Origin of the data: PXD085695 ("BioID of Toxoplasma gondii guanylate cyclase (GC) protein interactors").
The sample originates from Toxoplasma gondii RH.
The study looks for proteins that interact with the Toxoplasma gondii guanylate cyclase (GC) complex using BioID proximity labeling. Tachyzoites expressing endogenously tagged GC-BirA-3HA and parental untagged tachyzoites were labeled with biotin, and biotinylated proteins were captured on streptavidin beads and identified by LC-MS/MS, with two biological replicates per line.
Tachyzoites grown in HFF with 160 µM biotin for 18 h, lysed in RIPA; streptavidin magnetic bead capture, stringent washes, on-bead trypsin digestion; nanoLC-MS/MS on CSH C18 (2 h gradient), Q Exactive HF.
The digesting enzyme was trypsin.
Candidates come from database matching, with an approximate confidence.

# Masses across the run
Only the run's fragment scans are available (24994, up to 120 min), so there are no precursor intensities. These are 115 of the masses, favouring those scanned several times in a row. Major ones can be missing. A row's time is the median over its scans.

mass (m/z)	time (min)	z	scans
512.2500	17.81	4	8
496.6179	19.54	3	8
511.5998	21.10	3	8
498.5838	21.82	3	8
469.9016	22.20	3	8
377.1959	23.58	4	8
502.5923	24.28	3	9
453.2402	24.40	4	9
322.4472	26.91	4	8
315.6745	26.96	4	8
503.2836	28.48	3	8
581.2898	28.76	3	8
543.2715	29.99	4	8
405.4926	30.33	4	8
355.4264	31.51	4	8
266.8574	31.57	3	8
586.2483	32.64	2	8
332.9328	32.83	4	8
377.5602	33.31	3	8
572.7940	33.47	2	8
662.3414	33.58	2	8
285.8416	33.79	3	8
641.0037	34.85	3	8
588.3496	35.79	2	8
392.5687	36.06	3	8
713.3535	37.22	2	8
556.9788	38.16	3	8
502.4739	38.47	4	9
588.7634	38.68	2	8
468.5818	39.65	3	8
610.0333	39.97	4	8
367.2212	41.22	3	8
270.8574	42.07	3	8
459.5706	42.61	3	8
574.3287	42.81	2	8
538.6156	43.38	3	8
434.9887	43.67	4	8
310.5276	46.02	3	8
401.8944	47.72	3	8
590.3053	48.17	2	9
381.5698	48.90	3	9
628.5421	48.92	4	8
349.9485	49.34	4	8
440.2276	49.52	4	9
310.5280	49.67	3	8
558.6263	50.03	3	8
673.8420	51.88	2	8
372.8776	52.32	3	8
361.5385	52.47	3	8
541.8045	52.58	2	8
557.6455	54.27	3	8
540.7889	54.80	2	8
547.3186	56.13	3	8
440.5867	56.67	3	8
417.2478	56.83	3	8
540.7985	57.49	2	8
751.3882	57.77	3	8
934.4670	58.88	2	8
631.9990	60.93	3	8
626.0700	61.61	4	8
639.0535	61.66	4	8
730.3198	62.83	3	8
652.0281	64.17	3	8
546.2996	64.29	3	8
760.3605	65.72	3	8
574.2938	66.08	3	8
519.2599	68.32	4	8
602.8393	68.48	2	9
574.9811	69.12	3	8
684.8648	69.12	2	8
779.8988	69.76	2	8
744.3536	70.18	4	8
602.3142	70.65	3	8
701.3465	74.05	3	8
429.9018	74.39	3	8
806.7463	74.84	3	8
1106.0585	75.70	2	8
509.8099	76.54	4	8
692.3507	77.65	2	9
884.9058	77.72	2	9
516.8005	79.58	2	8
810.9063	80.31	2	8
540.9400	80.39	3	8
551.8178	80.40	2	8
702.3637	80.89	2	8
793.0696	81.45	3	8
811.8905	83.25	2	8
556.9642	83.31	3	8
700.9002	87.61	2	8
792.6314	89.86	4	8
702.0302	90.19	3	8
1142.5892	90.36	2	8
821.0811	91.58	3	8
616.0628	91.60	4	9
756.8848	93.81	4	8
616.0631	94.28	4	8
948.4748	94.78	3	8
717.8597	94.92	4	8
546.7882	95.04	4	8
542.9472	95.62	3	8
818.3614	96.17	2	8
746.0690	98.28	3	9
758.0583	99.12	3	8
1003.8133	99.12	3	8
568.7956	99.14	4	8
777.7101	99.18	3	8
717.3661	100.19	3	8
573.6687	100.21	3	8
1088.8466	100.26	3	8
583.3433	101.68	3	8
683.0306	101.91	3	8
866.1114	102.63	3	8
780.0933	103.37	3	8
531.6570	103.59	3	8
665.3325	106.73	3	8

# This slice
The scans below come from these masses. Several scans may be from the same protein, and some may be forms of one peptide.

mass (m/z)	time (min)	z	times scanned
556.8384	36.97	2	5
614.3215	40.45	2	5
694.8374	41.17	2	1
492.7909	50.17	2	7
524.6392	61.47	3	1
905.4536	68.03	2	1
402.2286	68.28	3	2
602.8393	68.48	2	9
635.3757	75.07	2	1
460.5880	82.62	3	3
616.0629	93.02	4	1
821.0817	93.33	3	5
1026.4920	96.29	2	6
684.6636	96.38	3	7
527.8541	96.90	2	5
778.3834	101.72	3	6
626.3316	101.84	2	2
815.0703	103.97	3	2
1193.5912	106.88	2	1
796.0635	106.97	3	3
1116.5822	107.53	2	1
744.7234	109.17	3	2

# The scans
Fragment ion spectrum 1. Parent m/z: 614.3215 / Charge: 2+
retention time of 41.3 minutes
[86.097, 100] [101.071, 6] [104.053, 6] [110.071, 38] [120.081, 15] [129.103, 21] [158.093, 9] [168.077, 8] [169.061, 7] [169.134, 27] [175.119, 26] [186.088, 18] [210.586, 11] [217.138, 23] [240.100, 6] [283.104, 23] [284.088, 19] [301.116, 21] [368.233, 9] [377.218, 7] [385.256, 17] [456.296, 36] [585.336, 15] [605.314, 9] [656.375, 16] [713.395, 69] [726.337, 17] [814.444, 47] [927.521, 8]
Leading candidate: QGDLTGAEAPLR
Posterior probability: 99%
Runners-up: n/a
Interpreted peaks: 86.097 [immonium L/I]; 101.071 [a1]; 158.093 [a2]; 168.077 [b2-H2O]; 169.061 [b2-NH3]; 175.119 [y1]; 186.088 [b2]; 283.104 [b3-H2O]; 284.088 [b3-NH3]; 301.116 [b3]; 368.233 [y3-NH3]; 385.256 [y3]; 456.296 [y4]; 585.336 [y5]; 605.314 [precursor-H2O^2]; 656.375 [y6]; 713.395 [y7]; 814.444 [y8]; 927.521 [y9]

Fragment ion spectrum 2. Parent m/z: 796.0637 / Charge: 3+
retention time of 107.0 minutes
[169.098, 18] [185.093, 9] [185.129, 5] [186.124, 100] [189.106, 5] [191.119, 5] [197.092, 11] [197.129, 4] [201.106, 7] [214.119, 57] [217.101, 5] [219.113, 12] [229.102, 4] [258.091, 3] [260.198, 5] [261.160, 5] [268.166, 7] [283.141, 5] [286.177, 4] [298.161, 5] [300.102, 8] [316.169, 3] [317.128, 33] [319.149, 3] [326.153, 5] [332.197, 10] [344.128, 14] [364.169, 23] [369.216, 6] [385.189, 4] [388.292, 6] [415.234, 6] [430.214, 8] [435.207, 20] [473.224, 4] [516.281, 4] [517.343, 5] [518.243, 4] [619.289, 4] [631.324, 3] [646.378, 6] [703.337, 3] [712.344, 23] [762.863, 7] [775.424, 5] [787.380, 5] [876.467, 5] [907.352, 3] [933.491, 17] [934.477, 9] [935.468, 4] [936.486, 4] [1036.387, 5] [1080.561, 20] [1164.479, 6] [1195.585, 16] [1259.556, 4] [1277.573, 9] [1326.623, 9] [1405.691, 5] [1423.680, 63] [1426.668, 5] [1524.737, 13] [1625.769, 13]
Leading candidate: NVCLFALTTPMDFGTEEEKLK
Posterior probability: 99%
Runners-up: n/a
Interpreted peaks: 185.129 [internal AL]; 186.124 [a2]; 189.106 [internal CL-CO]; 191.119 [internal FA-CO]; 197.092 [b2-NH3]; 201.106 [internal PM-CO]; 214.119 [b2]; 217.101 [internal CL]; 219.113 [internal FA]; 229.102 [internal PM]; 260.198 [y2]; 261.160 [internal LF]; 268.166 [internal ALT-H2O]; 286.177 [internal ALT]; 300.102 [b3-NH3]; 316.169 [internal VCL]; 317.128 [b3]; 332.197 [internal LFA]; 344.128 [internal PMD]; 364.169 [internal CLF]; 388.292 [y3]; 430.214 [b4]; 435.207 [internal CLFA]; 646.378 [y5]; 703.337 [y12-H2O^2]; 712.344 [y12^2]; 762.863 [y13^2]; 775.424 [y6]; 876.467 [y7]; 933.491 [y8]; 1080.561 [y9]; 1195.585 [y10]; 1326.623 [y11]; 1423.680 [y12]; 1524.737 [y13]; 1625.769 [y14]

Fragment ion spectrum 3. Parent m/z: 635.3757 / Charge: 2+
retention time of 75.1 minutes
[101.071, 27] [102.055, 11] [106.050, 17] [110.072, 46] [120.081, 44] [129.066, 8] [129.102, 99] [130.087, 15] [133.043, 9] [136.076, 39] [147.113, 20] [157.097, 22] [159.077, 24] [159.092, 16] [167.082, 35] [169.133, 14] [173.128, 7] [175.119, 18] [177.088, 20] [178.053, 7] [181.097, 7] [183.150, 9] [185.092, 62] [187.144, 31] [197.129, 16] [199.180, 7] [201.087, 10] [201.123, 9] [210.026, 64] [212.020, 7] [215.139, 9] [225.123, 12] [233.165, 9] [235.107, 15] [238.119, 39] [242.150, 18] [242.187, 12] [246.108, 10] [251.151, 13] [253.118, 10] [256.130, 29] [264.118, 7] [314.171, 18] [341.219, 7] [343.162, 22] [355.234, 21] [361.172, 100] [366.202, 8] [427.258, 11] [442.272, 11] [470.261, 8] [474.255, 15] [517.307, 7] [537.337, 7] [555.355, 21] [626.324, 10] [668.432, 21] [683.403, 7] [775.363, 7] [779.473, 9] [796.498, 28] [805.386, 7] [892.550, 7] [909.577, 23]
Leading candidate: LKAELLQLPSAS
Posterior probability: 99%
Runners-up: n/a
Interpreted peaks: 101.071 [immonium Q]; 102.055 [immonium E]; 106.050 [y1]; 159.077 [y2-H2O]; 177.088 [y2]; 238.119 [internal PSA-H2O]; 242.187 [b2]; 246.108 [y3-H2O]; 256.130 [internal PSA]; 264.118 [y3]; 314.171 [internal AEL]; 343.162 [y4-H2O]; 355.234 [internal LLQ]; 361.172 [y4]; 427.258 [internal AELL]; 442.272 [b4]; 474.255 [y5]; 537.337 [b5-H2O]; 555.355 [b5]; 668.432 [b6]; 779.473 [b7-NH3]; 796.498 [b7]; 892.550 [b8-NH3]; 909.577 [b8]

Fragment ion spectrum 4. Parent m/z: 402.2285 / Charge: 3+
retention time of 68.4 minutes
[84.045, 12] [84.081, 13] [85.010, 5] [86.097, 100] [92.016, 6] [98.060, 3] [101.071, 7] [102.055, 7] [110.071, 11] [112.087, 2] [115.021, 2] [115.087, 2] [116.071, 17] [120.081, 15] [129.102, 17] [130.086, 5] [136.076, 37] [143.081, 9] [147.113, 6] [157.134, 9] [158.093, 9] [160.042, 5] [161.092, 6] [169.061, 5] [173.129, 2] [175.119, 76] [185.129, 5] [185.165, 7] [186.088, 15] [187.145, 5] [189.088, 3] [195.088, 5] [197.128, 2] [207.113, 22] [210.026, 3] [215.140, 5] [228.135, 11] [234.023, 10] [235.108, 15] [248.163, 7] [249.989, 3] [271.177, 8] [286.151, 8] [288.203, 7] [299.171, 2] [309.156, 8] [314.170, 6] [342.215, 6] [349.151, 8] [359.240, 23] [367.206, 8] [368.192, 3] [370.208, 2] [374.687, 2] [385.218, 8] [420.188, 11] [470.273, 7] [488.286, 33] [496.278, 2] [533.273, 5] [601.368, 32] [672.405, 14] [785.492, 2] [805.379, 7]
Leading candidate: AYGQIALEAIR
Posterior probability: 99%
Runners-up: n/a
Interpreted peaks: 84.045 [immonium E-H2O]; 86.097 [immonium L/I]; 101.071 [immonium Q]; 102.055 [immonium E]; 112.087 [immonium R-NH3]; 136.076 [immonium Y]; 157.134 [internal IA-CO]; 158.093 [y1-NH3]; 175.119 [y1]; 185.129 [internal IA]; 186.088 [internal GQ]; 207.113 [a2]; 235.108 [b2]; 271.177 [y2-NH3]; 288.203 [y2]; 299.171 [internal GQI]; 314.170 [internal ALE]; 342.215 [y3-NH3]; 349.151 [internal YGQ]; 359.240 [y3]; 370.208 [internal GQIA]; 420.188 [b4]; 470.273 [y4-H2O]; 488.286 [y4]; 533.273 [b5]; 601.368 [y5]; 672.405 [y6]; 785.492 [y7]

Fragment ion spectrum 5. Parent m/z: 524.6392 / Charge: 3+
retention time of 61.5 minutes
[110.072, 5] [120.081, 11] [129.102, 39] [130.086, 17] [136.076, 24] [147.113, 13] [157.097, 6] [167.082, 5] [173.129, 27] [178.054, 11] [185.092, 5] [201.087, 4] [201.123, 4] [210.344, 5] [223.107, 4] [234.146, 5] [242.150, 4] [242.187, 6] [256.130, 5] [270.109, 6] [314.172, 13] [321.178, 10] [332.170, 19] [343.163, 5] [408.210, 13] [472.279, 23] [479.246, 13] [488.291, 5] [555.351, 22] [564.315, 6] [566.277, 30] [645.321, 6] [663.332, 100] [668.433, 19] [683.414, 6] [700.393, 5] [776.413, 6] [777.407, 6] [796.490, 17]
Relative to scan 3, the neutral mass is about 302.16 Da heavier. The peaks in common include scan 3's b2, b5, b6 and b7. Moved by the same mass: scan 3's y1 to 408.210 (y4 here), y2 to 479.246 (y5 here), y3 to 566.277 (y6 here), y4 to 663.332 (y7 here), y5 to 776.413 (y8 here).
Leading candidate: LKAELLQLPSASSSK
Posterior probability: 99%
Runners-up: n/a
Interpreted peaks: 129.102 [y1-H2O]; 130.086 [y1-NH3]; 147.113 [y1]; 157.097 [internal PS-CO]; 167.082 [internal PS-H2O]; 185.092 [internal PS]; 201.087 [internal AE]; 234.146 [y2]; 242.150 [internal LQ]; 242.187 [b2]; 256.130 [internal PSA]; 314.172 [internal AEL]; 321.178 [y3]; 332.170 [y7^2]; 343.163 [internal PSAS]; 408.210 [y4]; 479.246 [y5]; 555.351 [b5]; 566.277 [y6]; 645.321 [y7-H2O]; 663.332 [y7]; 668.433 [b6]; 776.413 [y8]; 796.490 [b7]

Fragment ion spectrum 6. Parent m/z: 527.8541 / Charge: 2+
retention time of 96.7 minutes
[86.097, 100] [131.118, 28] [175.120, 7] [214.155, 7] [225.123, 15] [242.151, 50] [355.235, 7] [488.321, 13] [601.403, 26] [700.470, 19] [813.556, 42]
Leading candidate: IQLVLSLLR
Posterior probability: 99%
Runners-up: n/a
Interpreted peaks: 86.097 [immonium L/I]; 175.120 [y1]; 214.155 [a2]; 225.123 [b2-NH3]; 242.151 [b2]; 355.235 [b3]; 488.321 [y4]; 601.403 [y5]; 700.470 [y6]; 813.556 [y7]

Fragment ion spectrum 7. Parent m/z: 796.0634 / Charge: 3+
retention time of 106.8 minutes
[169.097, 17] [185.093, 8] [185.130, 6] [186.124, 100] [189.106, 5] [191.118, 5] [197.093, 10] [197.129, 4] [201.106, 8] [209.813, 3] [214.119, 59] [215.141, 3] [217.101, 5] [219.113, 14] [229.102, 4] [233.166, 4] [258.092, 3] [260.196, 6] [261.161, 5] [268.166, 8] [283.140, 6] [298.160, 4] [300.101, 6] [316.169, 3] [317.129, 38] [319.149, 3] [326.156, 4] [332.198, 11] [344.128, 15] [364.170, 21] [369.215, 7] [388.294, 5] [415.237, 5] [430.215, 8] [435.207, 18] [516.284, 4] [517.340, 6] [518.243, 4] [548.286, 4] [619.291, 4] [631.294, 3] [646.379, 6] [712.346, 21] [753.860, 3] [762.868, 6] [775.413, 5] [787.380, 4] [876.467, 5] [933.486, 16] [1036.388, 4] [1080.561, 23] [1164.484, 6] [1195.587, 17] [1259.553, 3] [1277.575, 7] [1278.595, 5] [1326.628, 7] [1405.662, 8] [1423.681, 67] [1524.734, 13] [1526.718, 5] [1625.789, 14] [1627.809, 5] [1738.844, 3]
Same precursor as scan 2 and at about the same time. Shared peaks include scan 2's y9, y10, y11, y12, y12^2, y13, y13^2 and y14.
Leading candidate: NVCLFALTTPMDFGTEEEKLK
Posterior probability: 99%
Runners-up: n/a
Interpreted peaks: 185.130 [internal AL]; 186.124 [a2]; 189.106 [internal CL-CO]; 191.118 [internal FA-CO]; 197.093 [b2-NH3]; 197.129 [internal LT-H2O]; 201.106 [internal PM-CO]; 214.119 [b2]; 215.141 [internal LT]; 217.101 [internal CL]; 219.113 [internal FA]; 229.102 [internal PM]; 233.166 [internal LF-CO]; 260.196 [y2]; 261.161 [internal LF]; 300.101 [b3-NH3]; 316.169 [internal VCL]; 317.129 [b3]; 332.198 [internal LFA]; 344.128 [internal PMD]; 364.170 [internal CLF]; 388.294 [y3]; 430.215 [b4]; 435.207 [internal CLFA]; 517.340 [y4]; 631.294 [b6-NH3]; 646.379 [y5]; 712.346 [y12^2]; 753.860 [y13-H2O^2]; 762.868 [y13^2]; 775.413 [y6]; 876.467 [y7]; 933.486 [y8]; 1080.561 [y9]; 1195.587 [y10]; 1326.628 [y11]; 1405.662 [y12-H2O]; 1423.681 [y12]; 1524.734 [y13]; 1625.789 [y14]; 1738.844 [y15]

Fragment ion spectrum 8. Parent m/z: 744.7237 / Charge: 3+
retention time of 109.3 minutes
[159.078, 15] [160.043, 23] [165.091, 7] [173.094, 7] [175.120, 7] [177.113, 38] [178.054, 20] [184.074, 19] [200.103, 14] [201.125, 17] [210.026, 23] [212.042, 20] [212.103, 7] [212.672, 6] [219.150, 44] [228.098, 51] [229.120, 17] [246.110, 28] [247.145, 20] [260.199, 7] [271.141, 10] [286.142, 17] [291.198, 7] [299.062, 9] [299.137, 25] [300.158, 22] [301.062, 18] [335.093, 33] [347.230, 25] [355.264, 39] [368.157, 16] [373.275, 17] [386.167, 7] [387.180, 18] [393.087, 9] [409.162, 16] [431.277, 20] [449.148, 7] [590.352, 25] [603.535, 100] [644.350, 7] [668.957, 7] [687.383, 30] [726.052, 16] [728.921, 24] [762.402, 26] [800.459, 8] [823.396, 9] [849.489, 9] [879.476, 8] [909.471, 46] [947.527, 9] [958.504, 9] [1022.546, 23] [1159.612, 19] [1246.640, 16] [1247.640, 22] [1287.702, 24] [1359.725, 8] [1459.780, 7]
Leading candidate: SGTASAGIDLLSHLFGDGSVSLK
Posterior probability: 99%
Runners-up: n/a
Interpreted peaks: 228.098 [b3-H2O]; 246.110 [b3]; 260.199 [y2]; 286.142 [internal GID]; 299.137 [b4-H2O]; 347.230 [y3]; 386.167 [b5-H2O]; 590.352 [y6]; 762.402 [y8]; 879.476 [y17^2]; 909.471 [y9]; 958.504 [y19^2]; 1022.546 [y10]; 1159.612 [y11]; 1246.640 [y12]; 1247.640 [y12 isotope]; 1359.725 [y13]

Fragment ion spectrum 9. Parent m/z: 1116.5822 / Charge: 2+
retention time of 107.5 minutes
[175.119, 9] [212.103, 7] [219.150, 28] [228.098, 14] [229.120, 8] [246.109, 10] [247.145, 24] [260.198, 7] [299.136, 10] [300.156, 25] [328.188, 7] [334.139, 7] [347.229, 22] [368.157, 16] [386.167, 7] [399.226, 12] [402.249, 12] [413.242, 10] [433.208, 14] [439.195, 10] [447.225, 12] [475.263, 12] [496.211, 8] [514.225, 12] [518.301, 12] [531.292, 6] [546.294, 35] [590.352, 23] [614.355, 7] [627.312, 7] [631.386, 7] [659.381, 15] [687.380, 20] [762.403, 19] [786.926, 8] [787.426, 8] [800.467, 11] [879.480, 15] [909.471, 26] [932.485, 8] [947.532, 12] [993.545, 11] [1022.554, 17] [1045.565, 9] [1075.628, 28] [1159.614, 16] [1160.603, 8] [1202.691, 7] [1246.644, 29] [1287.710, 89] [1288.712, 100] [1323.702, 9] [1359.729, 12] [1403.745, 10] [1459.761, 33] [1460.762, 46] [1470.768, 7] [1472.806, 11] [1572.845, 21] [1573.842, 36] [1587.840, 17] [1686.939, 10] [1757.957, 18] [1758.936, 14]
Same neutral mass as scan 8, at another charge, but 2 min earlier. Shared peaks include that scan's y6, y8, y9, y10, y11, y12, y13 and y17^2.
Leading candidate: SGTASAGIDLLSHLFGDGSVSLK
Posterior probability: 99%
Runners-up: n/a
Interpreted peaks: 228.098 [b3-H2O]; 246.109 [b3]; 260.198 [y2]; 299.136 [b4-H2O]; 347.229 [y3]; 386.167 [b5-H2O]; 399.226 [internal GIDL]; 433.208 [internal LFGD]; 514.225 [b7-H2O]; 590.352 [y6]; 627.312 [b8-H2O]; 762.403 [y8]; 879.480 [y17^2]; 909.471 [y9]; 1022.554 [y10]; 1159.614 [y11]; 1246.644 [y12]; 1323.702 [b14]; 1359.729 [y13]; 1470.768 [b15]; 1472.806 [y14]; 1587.840 [y15]; 1757.957 [y17]
Probable second peptide in the scan: FVLDAIIGDPDKFIGVENLR, 2+, precursor 1116.11. Ions: 175.119 [y1]; 247.145 [b2]; 402.249 [y3]; 531.292 [y4]; 546.294 [b5]; 659.381 [b6]; 687.380 [y6]; 800.467 [y7]; 947.532 [y8]; 1075.628 [y9]; 1287.710 [y11]; 1459.761 [y13]; 1572.845 [y14]

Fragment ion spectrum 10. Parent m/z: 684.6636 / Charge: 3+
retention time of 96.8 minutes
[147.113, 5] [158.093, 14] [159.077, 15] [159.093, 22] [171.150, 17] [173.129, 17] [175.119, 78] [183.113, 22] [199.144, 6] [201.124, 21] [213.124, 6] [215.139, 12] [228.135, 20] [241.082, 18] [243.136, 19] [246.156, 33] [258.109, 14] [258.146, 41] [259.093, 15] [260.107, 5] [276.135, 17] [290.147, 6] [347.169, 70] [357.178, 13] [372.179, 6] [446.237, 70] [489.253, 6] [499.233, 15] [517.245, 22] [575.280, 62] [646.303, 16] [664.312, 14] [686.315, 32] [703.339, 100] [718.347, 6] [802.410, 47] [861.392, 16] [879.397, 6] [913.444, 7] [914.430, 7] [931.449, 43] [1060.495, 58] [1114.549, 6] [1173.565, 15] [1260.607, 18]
Leading candidate: TGVMGAFQSLEEVQEVGDR
Posterior probability: 99%
Runners-up: n/a
Interpreted peaks: 158.093 [y1-NH3]; 159.077 [b2]; 173.129 [internal SL-CO]; 175.119 [y1]; 183.113 [internal SL-H2O]; 201.124 [internal SL]; 215.139 [internal LE-CO]; 228.135 [internal VQ]; 241.082 [internal EE-H2O]; 243.136 [internal LE]; 258.109 [internal QE]; 258.146 [b3]; 259.093 [internal EE]; 260.107 [internal MGA]; 276.135 [internal FQ]; 290.147 [y2]; 347.169 [y3]; 357.178 [internal EVQ]; 372.179 [internal LEE]; 446.237 [y4]; 489.253 [a6]; 499.233 [b6-H2O]; 517.245 [b6]; 575.280 [y5]; 646.303 [b7-H2O]; 664.312 [b7]; 686.315 [y6-NH3]; 703.339 [y6]; 802.410 [y7]; 861.392 [b9-H2O]; 913.444 [y8-H2O]; 914.430 [y8-NH3]; 931.449 [y8]; 1060.495 [y9]; 1260.607 [y11]

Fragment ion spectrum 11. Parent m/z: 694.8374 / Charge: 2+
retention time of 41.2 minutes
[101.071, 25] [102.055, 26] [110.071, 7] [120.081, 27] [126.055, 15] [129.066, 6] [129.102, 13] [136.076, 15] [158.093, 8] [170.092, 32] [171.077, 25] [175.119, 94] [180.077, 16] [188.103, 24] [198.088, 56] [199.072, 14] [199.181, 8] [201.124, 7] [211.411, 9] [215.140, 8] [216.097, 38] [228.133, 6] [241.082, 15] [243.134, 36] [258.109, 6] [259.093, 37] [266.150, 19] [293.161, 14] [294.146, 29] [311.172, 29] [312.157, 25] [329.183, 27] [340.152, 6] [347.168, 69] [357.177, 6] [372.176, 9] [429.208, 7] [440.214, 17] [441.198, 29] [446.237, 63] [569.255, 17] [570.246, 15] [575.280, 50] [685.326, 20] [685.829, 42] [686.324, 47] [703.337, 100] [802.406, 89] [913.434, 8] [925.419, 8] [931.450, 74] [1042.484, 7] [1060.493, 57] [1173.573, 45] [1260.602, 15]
Against scan 10, this peptide measures about 663.31 Da lighter. Recurring here: scan 10's y3, y4, y5, y6, y7, y8, y9 and y11.
Leading candidate: QSLEEVQEVGDR
Posterior probability: 99%
Runners-up: n/a
Interpreted peaks: 101.071 [a1]; 102.055 [immonium E]; 158.093 [y1-NH3]; 175.119 [y1]; 188.103 [a2]; 198.088 [b2-H2O]; 199.072 [b2-NH3]; 201.124 [internal SL]; 215.140 [internal LE-CO]; 216.097 [b2]; 228.133 [internal VQ]; 241.082 [internal EE-H2O]; 243.134 [internal LE]; 258.109 [internal QE]; 259.093 [internal EE]; 311.172 [b3-H2O]; 312.157 [b3-NH3]; 329.183 [b3]; 347.168 [y3]; 357.177 [internal EVQ]; 372.176 [internal LEE]; 429.208 [y4-NH3]; 440.214 [b4-H2O]; 441.198 [b4-NH3]; 446.237 [y4]; 569.255 [b5-H2O]; 570.246 [b5-NH3]; 575.280 [y5]; 685.326 [y6-H2O]; 685.829 [precursor-H2O^2]; 686.324 [precursor-H2O^2 isotope]; 703.337 [y6]; 802.406 [y7]; 913.434 [y8-H2O]; 925.419 [b8-H2O]; 931.450 [y8]; 1042.484 [y9-H2O]; 1060.493 [y9]; 1173.573 [y10]; 1260.602 [y11]

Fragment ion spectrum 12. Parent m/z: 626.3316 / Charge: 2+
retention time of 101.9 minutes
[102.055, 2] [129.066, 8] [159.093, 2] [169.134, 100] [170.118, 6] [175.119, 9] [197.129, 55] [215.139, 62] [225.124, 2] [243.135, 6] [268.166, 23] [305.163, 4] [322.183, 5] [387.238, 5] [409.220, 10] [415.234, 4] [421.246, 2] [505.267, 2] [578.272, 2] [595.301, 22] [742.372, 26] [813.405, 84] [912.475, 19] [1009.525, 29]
Leading candidate: EIPVAFWSFR
Posterior probability: 99%
Runners-up: n/a
Interpreted peaks: 102.055 [a1]; 159.093 [immonium W]; 169.134 [internal PV-CO]; 175.119 [y1]; 197.129 [internal PV]; 215.139 [a2]; 225.124 [b2-H2O]; 243.135 [b2]; 268.166 [internal PVA]; 305.163 [y2-NH3]; 409.220 [y3]; 415.234 [internal PVAF]; 421.246 [b4-H2O]; 505.267 [y8^2]; 578.272 [y4-NH3]; 595.301 [y4]; 742.372 [y5]; 813.405 [y6]; 912.475 [y7]; 1009.525 [y8]

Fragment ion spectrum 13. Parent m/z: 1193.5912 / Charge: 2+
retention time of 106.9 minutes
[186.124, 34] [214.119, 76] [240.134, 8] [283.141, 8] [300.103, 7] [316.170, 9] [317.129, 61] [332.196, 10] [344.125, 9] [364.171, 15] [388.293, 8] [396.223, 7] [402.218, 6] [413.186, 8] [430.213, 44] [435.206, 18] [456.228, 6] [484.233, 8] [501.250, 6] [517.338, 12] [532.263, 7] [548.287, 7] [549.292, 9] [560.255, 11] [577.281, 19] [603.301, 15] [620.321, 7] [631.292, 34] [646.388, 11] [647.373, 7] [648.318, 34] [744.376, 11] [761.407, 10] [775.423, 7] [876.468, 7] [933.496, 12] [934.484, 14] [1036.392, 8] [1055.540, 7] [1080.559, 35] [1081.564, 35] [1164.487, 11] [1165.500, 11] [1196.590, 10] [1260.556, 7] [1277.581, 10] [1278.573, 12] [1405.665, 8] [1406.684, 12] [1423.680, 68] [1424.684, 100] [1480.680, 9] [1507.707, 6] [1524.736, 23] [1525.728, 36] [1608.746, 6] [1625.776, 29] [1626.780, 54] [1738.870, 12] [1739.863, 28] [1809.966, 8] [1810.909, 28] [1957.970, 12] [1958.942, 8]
The same neutral mass as scan 7, in a different charge state and at about the same time. Shared peaks include that scan's y6, y7, y8, y9, y12, y13, y14 and y15.
Leading candidate: NVCLFALTTPMDFGTEEEKLK
Posterior probability: 99%
Runners-up: n/a
Interpreted peaks: 186.124 [a2]; 214.119 [b2]; 300.103 [b3-NH3]; 316.170 [internal VCL]; 317.129 [b3]; 332.196 [internal LFA]; 364.171 [internal CLF]; 388.293 [y3]; 402.218 [a4]; 413.186 [b4-NH3]; 430.213 [b4]; 435.206 [internal CLFA]; 517.338 [y4]; 560.255 [b5-NH3]; 577.281 [b5]; 620.321 [a6]; 631.292 [b6-NH3]; 648.318 [b6]; 744.376 [b7-NH3]; 761.407 [b7]; 775.423 [y6]; 876.468 [y7]; 933.496 [y8]; 1080.559 [y9]; 1081.564 [y9 isotope]; 1405.665 [y12-H2O]; 1423.680 [y12]; 1424.684 [y12 isotope]; 1507.707 [y13-NH3]; 1524.736 [y13]; 1525.728 [y13 isotope]; 1608.746 [y14-NH3]; 1625.776 [y14]; 1626.780 [y14 isotope]; 1738.870 [y15]

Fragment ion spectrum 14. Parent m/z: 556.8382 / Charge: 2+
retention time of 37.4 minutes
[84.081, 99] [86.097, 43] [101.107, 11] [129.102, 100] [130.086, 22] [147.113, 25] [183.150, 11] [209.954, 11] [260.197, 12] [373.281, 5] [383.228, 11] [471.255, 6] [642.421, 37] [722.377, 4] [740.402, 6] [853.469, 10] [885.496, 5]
Leading candidate: KVQDPATLLK
Posterior probability: 99%
Runners-up: n/a
Interpreted peaks: 84.081 [immonium K-NH3]; 86.097 [immonium L/I]; 101.107 [a1]; 129.102 [y1-H2O]; 130.086 [y1-NH3]; 147.113 [y1]; 260.197 [y2]; 373.281 [y3]; 383.228 [internal PATL]; 471.255 [b4]; 642.421 [y6]; 722.377 [b7-H2O]; 740.402 [b7]; 853.469 [b8]; 885.496 [y8]

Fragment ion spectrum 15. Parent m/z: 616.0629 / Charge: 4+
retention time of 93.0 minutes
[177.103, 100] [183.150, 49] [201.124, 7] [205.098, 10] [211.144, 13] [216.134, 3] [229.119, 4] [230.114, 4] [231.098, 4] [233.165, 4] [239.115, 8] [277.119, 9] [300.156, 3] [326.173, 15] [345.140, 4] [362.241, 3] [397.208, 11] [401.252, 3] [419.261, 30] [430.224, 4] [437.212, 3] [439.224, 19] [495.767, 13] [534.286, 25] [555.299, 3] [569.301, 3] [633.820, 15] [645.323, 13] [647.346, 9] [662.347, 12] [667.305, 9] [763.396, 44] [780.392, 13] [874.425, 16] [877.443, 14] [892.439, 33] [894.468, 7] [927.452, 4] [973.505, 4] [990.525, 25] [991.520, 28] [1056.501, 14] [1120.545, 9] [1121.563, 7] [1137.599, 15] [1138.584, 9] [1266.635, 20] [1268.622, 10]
Leading candidate: GFPIDALHTELFEVETQDGSKK
Posterior probability: 90%
Runners-up: n/a
Interpreted peaks: 177.103 [a2]; 183.150 [internal PI-CO]; 201.124 [internal ID-CO]; 205.098 [b2]; 211.144 [internal PI]; 216.134 [internal SK]; 229.119 [internal ID]; 230.114 [internal TQ]; 231.098 [internal TE]; 239.115 [internal HT]; 277.119 [internal FE]; 300.156 [internal IDA]; 326.173 [internal PID]; 345.140 [internal TQD]; 362.241 [y3]; 397.208 [internal PIDA]; 401.252 [y4-H2O]; 419.261 [y4]; 437.212 [internal DALH]; 534.286 [y5]; 645.323 [y6-NH3]; 662.347 [y6]; 763.396 [y7]; 874.425 [y15^2]; 892.439 [y8]; 973.505 [y9-H2O]; 1120.545 [y10]

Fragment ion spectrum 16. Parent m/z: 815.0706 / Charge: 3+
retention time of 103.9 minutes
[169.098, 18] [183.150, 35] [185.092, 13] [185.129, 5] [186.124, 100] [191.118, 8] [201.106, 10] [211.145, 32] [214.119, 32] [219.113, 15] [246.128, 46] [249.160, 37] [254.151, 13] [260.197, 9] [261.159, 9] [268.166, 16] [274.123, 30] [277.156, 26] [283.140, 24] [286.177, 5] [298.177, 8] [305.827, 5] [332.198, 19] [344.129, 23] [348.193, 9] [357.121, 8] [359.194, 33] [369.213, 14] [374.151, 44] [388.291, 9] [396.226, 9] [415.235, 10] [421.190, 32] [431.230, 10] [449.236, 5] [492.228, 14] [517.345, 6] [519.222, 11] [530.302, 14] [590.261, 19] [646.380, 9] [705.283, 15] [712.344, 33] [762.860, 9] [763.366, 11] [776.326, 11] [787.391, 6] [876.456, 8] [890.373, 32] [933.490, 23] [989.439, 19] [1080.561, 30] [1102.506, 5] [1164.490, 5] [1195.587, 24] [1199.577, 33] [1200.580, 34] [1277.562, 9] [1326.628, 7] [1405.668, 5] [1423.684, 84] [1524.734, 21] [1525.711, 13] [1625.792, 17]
Against scan 2, the neutral mass is about 57.02 Da heavier. Shared peaks include that scan's y9, y10, y11, y12, y12^2, y13, y13^2 and y14. Shifted by that mass: scan 2's b3 to 374.151.
Leading candidate: NVC[+57.0215]LFALTTPMDFGTEEEKLK
Posterior probability: 99%
Runners-up: n/a
Interpreted peaks: 186.124 [a2]; 214.119 [b2]; 260.197 [y2]; 268.166 [internal ALT-H2O]; 286.177 [internal ALT]; 332.198 [internal LFA]; 344.129 [internal PMD]; 357.121 [b3-NH3]; 374.151 [b3]; 388.291 [y3]; 421.190 [internal C[+57.0215]LF]; 492.228 [internal C[+57.0215]LFA]; 646.380 [y5]; 712.344 [y12^2]; 762.860 [y13^2]; 763.366 [y13^2 isotope]; 933.490 [y8]; 1080.561 [y9]; 1195.587 [y10]; 1326.628 [y11]; 1405.668 [y12-H2O]; 1423.684 [y12]; 1524.734 [y13]; 1625.792 [y14]
Probable second peptide in the scan: YLATVIVNGPLTPLVNADAC[+57.0215]PDK, 3+, precursor 814.43. Ions: 277.156 [b2]; 348.193 [b3]; 359.194 [y3]; 519.222 [y4]; 590.261 [y5]; 776.326 [y7]; 890.373 [y8]; 989.439 [y9]; 1199.577 [y11]

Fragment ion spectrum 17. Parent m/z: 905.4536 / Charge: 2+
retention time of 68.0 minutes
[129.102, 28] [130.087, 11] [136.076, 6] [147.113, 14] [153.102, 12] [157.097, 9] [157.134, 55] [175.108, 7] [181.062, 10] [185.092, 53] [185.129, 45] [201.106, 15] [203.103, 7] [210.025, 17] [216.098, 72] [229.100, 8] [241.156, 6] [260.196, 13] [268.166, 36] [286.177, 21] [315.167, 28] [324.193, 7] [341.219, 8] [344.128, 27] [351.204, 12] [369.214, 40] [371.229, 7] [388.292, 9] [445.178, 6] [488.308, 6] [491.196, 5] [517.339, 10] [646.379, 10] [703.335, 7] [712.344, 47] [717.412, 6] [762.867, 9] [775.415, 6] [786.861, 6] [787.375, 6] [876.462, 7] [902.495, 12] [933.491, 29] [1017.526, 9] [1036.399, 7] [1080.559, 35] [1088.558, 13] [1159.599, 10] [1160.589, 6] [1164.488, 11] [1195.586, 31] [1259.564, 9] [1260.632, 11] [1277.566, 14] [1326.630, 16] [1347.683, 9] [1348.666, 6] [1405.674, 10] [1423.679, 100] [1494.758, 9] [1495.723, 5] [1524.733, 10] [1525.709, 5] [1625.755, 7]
Against scan 13, this peptide measures about 576.28 Da lighter. Shared peaks include scan 13's y3, y4, y6, y7, y8, y9, y12 and y13. Moved by the same mass: scan 13's b7 to 185.129 (b2 here).
Leading candidate: ALTTPMDFGTEEEKLK
Posterior probability: 99%
Runners-up: n/a
Interpreted peaks: 129.102 [y1-H2O]; 130.087 [y1-NH3]; 147.113 [y1]; 157.134 [a2]; 175.108 [internal TT-CO]; 185.092 [internal TT-H2O]; 185.129 [b2]; 201.106 [internal PM-CO]; 203.103 [internal TT]; 229.100 [internal PM]; 260.196 [y2]; 268.166 [b3-H2O]; 286.177 [b3]; 344.128 [internal PMD]; 369.214 [b4-H2O]; 371.229 [internal EKL]; 388.292 [y3]; 445.178 [internal TPMD]; 491.196 [internal PMDF]; 517.339 [y4]; 646.379 [y5]; 703.335 [y12-H2O^2]; 712.344 [y12^2]; 762.867 [y13^2]; 775.415 [y6]; 876.462 [y7]; 933.491 [y8]; 1080.559 [y9]; 1195.586 [y10]; 1326.630 [y11]; 1405.674 [y12-H2O]; 1423.679 [y12]; 1524.733 [y13]

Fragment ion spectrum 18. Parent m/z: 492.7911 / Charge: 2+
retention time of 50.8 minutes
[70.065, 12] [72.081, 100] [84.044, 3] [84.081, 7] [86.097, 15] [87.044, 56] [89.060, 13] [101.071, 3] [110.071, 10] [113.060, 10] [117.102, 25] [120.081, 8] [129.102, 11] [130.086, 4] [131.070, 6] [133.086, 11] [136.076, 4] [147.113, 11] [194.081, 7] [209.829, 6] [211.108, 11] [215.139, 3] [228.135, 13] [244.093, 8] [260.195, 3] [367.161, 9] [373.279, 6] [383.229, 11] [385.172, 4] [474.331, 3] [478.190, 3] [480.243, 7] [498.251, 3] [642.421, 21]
Relative to scan 14, this peptide measures about 128.09 Da lighter. Recurring here: scan 14's y1, y2, y3 and y6.
Leading candidate: VQDPATLLK
Posterior probability: 99%
Runners-up: n/a
Interpreted peaks: 70.065 [immonium P]; 72.081 [immonium V]; 84.044 [immonium Q-NH3]; 84.081 [immonium K-NH3]; 86.097 [immonium L/I]; 101.071 [immonium Q]; 129.102 [y1-H2O]; 130.086 [y1-NH3]; 147.113 [y1]; 211.108 [b2-NH3]; 215.139 [internal TL]; 228.135 [b2]; 244.093 [internal QD]; 260.195 [y2]; 373.279 [y3]; 383.229 [internal PATL]; 385.172 [internal DPAT]; 474.331 [y4]; 642.421 [y6]

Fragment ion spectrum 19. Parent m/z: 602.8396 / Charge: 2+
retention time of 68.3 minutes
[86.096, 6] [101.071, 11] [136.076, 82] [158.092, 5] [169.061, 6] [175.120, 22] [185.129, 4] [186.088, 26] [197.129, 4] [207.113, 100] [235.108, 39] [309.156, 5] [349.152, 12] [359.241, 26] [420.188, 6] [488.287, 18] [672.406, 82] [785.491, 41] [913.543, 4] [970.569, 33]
The same neutral mass as scan 4, at another charge and at about the same time. Recurring here: scan 4's b2, b4, y1, y3, y4, y6 and y7.
Leading candidate: AYGQIALEAIR
Posterior probability: 99%
Runners-up: n/a
Interpreted peaks: 86.096 [immonium L/I]; 101.071 [immonium Q]; 136.076 [immonium Y]; 158.092 [y1-NH3]; 175.120 [y1]; 185.129 [internal IA]; 186.088 [internal GQ]; 207.113 [a2]; 235.108 [b2]; 349.152 [internal YGQ]; 359.241 [y3]; 420.188 [b4]; 488.287 [y4]; 672.406 [y6]; 785.491 [y7]; 913.543 [y8]; 970.569 [y9]

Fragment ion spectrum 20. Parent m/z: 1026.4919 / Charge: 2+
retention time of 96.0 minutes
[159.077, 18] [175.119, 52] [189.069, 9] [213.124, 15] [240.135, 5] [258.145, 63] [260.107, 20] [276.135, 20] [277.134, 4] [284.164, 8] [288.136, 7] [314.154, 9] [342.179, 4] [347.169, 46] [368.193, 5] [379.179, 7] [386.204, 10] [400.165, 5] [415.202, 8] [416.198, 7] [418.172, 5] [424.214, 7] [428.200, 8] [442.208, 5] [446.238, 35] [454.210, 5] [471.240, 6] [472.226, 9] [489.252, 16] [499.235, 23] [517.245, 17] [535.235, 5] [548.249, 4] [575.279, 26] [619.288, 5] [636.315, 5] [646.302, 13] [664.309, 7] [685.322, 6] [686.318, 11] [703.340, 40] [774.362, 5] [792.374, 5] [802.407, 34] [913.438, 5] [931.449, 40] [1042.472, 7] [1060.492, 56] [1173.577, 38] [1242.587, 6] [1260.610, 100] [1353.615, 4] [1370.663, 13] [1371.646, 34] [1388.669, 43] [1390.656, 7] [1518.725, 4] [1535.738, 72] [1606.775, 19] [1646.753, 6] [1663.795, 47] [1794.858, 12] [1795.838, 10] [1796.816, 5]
The same neutral mass as scan 10, in a different charge state. The peaks in common include that scan's y3, y4, y5, y6, y7, y8, y9 and y11.
Leading candidate: TGVMGAFQSLEEVQEVGDR
Posterior probability: 99%
Runners-up: n/a
Interpreted peaks: 159.077 [b2]; 175.119 [y1]; 189.069 [internal MG]; 240.135 [b3-H2O]; 258.145 [b3]; 260.107 [internal MGA]; 276.135 [internal FQ]; 288.136 [internal GVM]; 347.169 [y3]; 428.200 [b5-H2O]; 446.238 [y4]; 489.252 [a6]; 499.235 [b6-H2O]; 517.245 [b6]; 575.279 [y5]; 636.315 [a7]; 646.302 [b7-H2O]; 664.309 [b7]; 685.322 [y6-H2O]; 686.318 [y6-NH3]; 703.340 [y6]; 774.362 [b8-H2O]; 792.374 [b8]; 802.407 [y7]; 913.438 [y8-H2O]; 931.449 [y8]; 1060.492 [y9]; 1173.577 [y10]; 1260.610 [y11]; 1370.663 [y12-H2O]; 1371.646 [y12-NH3]; 1388.669 [y12]; 1535.738 [y13]; 1606.775 [y14]; 1663.795 [y15]

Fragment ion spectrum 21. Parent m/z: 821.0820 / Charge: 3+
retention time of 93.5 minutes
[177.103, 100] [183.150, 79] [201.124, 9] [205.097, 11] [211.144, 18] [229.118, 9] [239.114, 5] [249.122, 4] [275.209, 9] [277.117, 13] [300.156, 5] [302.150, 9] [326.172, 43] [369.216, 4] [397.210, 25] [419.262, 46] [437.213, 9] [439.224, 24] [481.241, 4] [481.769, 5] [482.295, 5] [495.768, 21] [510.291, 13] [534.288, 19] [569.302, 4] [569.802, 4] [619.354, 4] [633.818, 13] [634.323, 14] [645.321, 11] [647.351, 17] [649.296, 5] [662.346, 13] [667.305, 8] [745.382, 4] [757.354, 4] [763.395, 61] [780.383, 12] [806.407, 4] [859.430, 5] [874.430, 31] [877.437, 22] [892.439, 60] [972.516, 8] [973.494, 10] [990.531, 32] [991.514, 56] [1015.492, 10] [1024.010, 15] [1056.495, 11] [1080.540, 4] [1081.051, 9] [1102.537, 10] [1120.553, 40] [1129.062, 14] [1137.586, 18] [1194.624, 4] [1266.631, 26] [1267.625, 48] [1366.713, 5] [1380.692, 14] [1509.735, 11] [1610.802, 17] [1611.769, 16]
The same neutral mass as scan 15, in a different charge state. Shared peaks include scan 15's b2, y4, y5, y6, y7, y8, y10 and y15^2.
Leading candidate: GFPIDALHTELFEVETQDGSKK
Posterior probability: 99%
Runners-up: n/a
Interpreted peaks: 177.103 [a2]; 183.150 [internal PI-CO]; 201.124 [internal ID-CO]; 205.097 [b2]; 211.144 [internal PI]; 229.118 [internal ID]; 239.114 [internal HT]; 249.122 [internal FE-CO]; 275.209 [y2]; 277.117 [internal FE]; 300.156 [internal IDA]; 302.150 [b3]; 326.172 [internal PID]; 397.210 [internal PIDA]; 419.262 [y4]; 437.213 [internal DALH]; 481.241 [internal LHTE]; 510.291 [internal PIDAL]; 534.288 [y5]; 634.323 [y11^2]; 645.321 [y6-NH3]; 647.351 [internal PIDALH]; 662.346 [y6]; 745.382 [y7-H2O]; 763.395 [y7]; 874.430 [y15^2]; 892.439 [y8]; 973.494 [y9-H2O]; 991.514 [y9]; 1015.492 [y18-NH3^2]; 1024.010 [y18^2]; 1080.540 [y19^2]; 1081.051 [y19^2 isotope]; 1102.537 [y10-H2O]; 1120.553 [y10]; 1129.062 [y20^2]; 1194.624 [b11]; 1267.625 [y11]; 1380.692 [y12]; 1509.735 [y13]; 1610.802 [y14]

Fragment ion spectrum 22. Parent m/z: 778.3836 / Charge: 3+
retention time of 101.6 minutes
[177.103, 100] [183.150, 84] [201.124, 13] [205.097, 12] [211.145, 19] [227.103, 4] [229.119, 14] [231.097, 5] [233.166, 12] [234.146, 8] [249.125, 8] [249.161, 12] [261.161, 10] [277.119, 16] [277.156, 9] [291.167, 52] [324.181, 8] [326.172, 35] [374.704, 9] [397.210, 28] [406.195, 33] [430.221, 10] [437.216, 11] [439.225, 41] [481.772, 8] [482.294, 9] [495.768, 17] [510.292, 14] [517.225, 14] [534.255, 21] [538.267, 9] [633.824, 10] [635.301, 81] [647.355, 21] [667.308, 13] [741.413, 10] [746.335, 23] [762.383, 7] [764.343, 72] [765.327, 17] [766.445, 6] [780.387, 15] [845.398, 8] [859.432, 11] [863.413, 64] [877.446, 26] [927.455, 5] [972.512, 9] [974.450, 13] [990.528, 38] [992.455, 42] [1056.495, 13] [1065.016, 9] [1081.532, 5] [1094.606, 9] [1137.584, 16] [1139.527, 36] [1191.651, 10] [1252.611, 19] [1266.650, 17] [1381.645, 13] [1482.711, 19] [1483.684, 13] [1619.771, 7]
Against scan 15, this peptide measures about 128.09 Da lighter. Recurring here: scan 15's b2. Moved by the same mass: that scan's y3 to 234.146 (y2 here), y4 to 291.167 (y3 here), y5 to 406.195 (y4 here), y6 to 534.255 (y5 here), y7 to 635.301 (y6 here).
Leading candidate: GFPIDALHTELFEVETQDGSK
Posterior probability: 99%
Runners-up: n/a
Interpreted peaks: 177.103 [a2]; 183.150 [internal PI-CO]; 201.124 [internal ID-CO]; 205.097 [b2]; 211.145 [internal PI]; 229.119 [internal ID]; 231.097 [internal TE]; 233.166 [internal LF-CO]; 234.146 [y2]; 249.125 [internal FE-CO]; 261.161 [internal LF]; 277.119 [internal FE]; 291.167 [y3]; 326.172 [internal PID]; 397.210 [internal PIDA]; 406.195 [y4]; 437.216 [internal DALH]; 510.292 [internal PIDAL]; 517.225 [y5-NH3]; 534.255 [y5]; 635.301 [y6]; 647.355 [internal PIDALH]; 746.335 [y7-H2O]; 764.343 [y7]; 845.398 [y8-H2O]; 863.413 [y8]; 974.450 [y9-H2O]; 992.455 [y9]; 1065.016 [y19^2]; 1081.532 [b10]; 1139.527 [y10]; 1252.611 [y11]; 1381.645 [y12]; 1482.711 [y13]; 1619.771 [y14]

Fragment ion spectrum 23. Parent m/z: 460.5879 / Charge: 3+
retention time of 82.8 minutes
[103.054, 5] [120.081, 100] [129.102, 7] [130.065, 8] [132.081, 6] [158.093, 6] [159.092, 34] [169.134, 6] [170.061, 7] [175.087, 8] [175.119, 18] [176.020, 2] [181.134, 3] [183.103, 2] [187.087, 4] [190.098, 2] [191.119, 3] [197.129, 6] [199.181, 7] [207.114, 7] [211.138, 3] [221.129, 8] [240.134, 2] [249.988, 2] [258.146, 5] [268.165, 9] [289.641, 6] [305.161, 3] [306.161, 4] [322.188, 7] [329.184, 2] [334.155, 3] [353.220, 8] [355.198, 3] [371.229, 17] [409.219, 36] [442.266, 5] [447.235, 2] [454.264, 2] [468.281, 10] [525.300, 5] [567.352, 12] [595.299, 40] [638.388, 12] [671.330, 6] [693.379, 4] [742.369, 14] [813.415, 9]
Against scan 12, the neutral mass is about 128.09 Da heavier. Shared peaks include scan 12's y1, y3, y4, y5 and y6. Moved by the same mass: that scan's b2 to 371.229 (b3 here).
Leading candidate: KEIPVAFWSFR
Posterior probability: 99%
Runners-up: n/a
Interpreted peaks: 120.081 [immonium F]; 158.093 [y1-NH3]; 159.092 [immonium W]; 169.134 [internal PV-CO]; 175.119 [y1]; 197.129 [internal PV]; 240.134 [b2-H2O]; 258.146 [b2]; 268.165 [internal PVA]; 289.641 [y4-NH3^2]; 305.161 [y2-NH3]; 306.161 [internal FW-CO]; 322.188 [y2]; 334.155 [internal FW]; 353.220 [b3-H2O]; 371.229 [b3]; 409.219 [y3]; 468.281 [b4]; 567.352 [b5]; 595.299 [y4]; 638.388 [b6]; 742.369 [y5]; 813.415 [y6]

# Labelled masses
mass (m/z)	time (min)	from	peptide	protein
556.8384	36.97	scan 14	KVQDPATLLK	Acetyl-CoA carboxylase ACC1 (A0A7J6KFZ0)
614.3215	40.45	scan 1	QGDLTGAEAPLR	Acetyl-CoA carboxylase ACC1 (A0A7J6KFZ0)
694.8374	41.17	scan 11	QSLEEVQEVGDR	Acetyl-CoA carboxylase ACC1 (A0A7J6KFZ0)
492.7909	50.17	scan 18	VQDPATLLK	Acetyl-CoA carboxylase ACC1 (A0A7J6KFZ0)
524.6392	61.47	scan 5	LKAELLQLPSASSSK	Acetyl-CoA carboxylase ACC1 (A0A7J6KFZ0)
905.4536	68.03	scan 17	ALTTPMDFGTEEEKLK	Acetyl-CoA carboxylase ACC1 (A0A7J6KFZ0)
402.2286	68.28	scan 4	AYGQIALEAIR	Acetyl-CoA carboxylase ACC1 (A0A7J6KFZ0)
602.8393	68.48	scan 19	AYGQIALEAIR	Acetyl-CoA carboxylase ACC1 (A0A7J6KFZ0)
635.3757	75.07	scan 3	LKAELLQLPSAS	Acetyl-CoA carboxylase ACC1 (A0A7J6KFZ0)
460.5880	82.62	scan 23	KEIPVAFWSFR	Acetyl-CoA carboxylase ACC1 (A0A7J6KFZ0)
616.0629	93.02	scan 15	GFPIDALHTELFEVETQDGSKK	Acetyl-CoA carboxylase ACC1 (A0A7J6KFZ0)
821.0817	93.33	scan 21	GFPIDALHTELFEVETQDGSKK	Acetyl-CoA carboxylase ACC1 (A0A7J6KFZ0)
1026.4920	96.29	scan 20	TGVMGAFQSLEEVQEVGDR	Acetyl-CoA carboxylase ACC1 (A0A7J6KFZ0)
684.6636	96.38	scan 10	TGVMGAFQSLEEVQEVGDR	Acetyl-CoA carboxylase ACC1 (A0A7J6KFZ0)
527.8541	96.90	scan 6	IQLVLSLLR	Acetyl-CoA carboxylase ACC1 (A0A7J6KFZ0)
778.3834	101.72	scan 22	GFPIDALHTELFEVETQDGSK	Acetyl-CoA carboxylase ACC1 (A0A7J6KFZ0)
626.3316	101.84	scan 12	EIPVAFWSFR	Acetyl-CoA carboxylase ACC1 (A0A7J6KFZ0)
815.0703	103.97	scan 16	NVC[+57.0215]LFALTTPMDFGTEEEKLK	Acetyl-CoA carboxylase ACC1 (A0A7J6KFZ0)
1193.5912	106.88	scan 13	NVCLFALTTPMDFGTEEEKLK	Acetyl-CoA carboxylase ACC1 (A0A7J6KFZ0)
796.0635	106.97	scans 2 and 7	NVCLFALTTPMDFGTEEEKLK	Acetyl-CoA carboxylase ACC1 (A0A7J6KFZ0)
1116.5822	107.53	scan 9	SGTASAGIDLLSHLFGDGSVSLK	Acetyl-CoA carboxylase ACC1 (A0A7J6KFZ0)
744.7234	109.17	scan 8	SGTASAGIDLLSHLFGDGSVSLK	Acetyl-CoA carboxylase ACC1 (A0A7J6KFZ0)

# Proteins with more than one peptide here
- Scans 1, 2, 3, 4, 5, 6, 7, 8, 9, 10, 11, 12, 13, 14, 15, 16, 17, 18, 19, 20, 21, 22 and 23: 16 peptides of Acetyl-CoA carboxylase ACC1 (TGRH88_000360, A0A7J6KFZ0). These scans cover residues 1153-1162, 1174-1182, 1214-1224, 1241-1255, 1275-1297, 1309-1371 and 1404-1424 of its 2600 residues.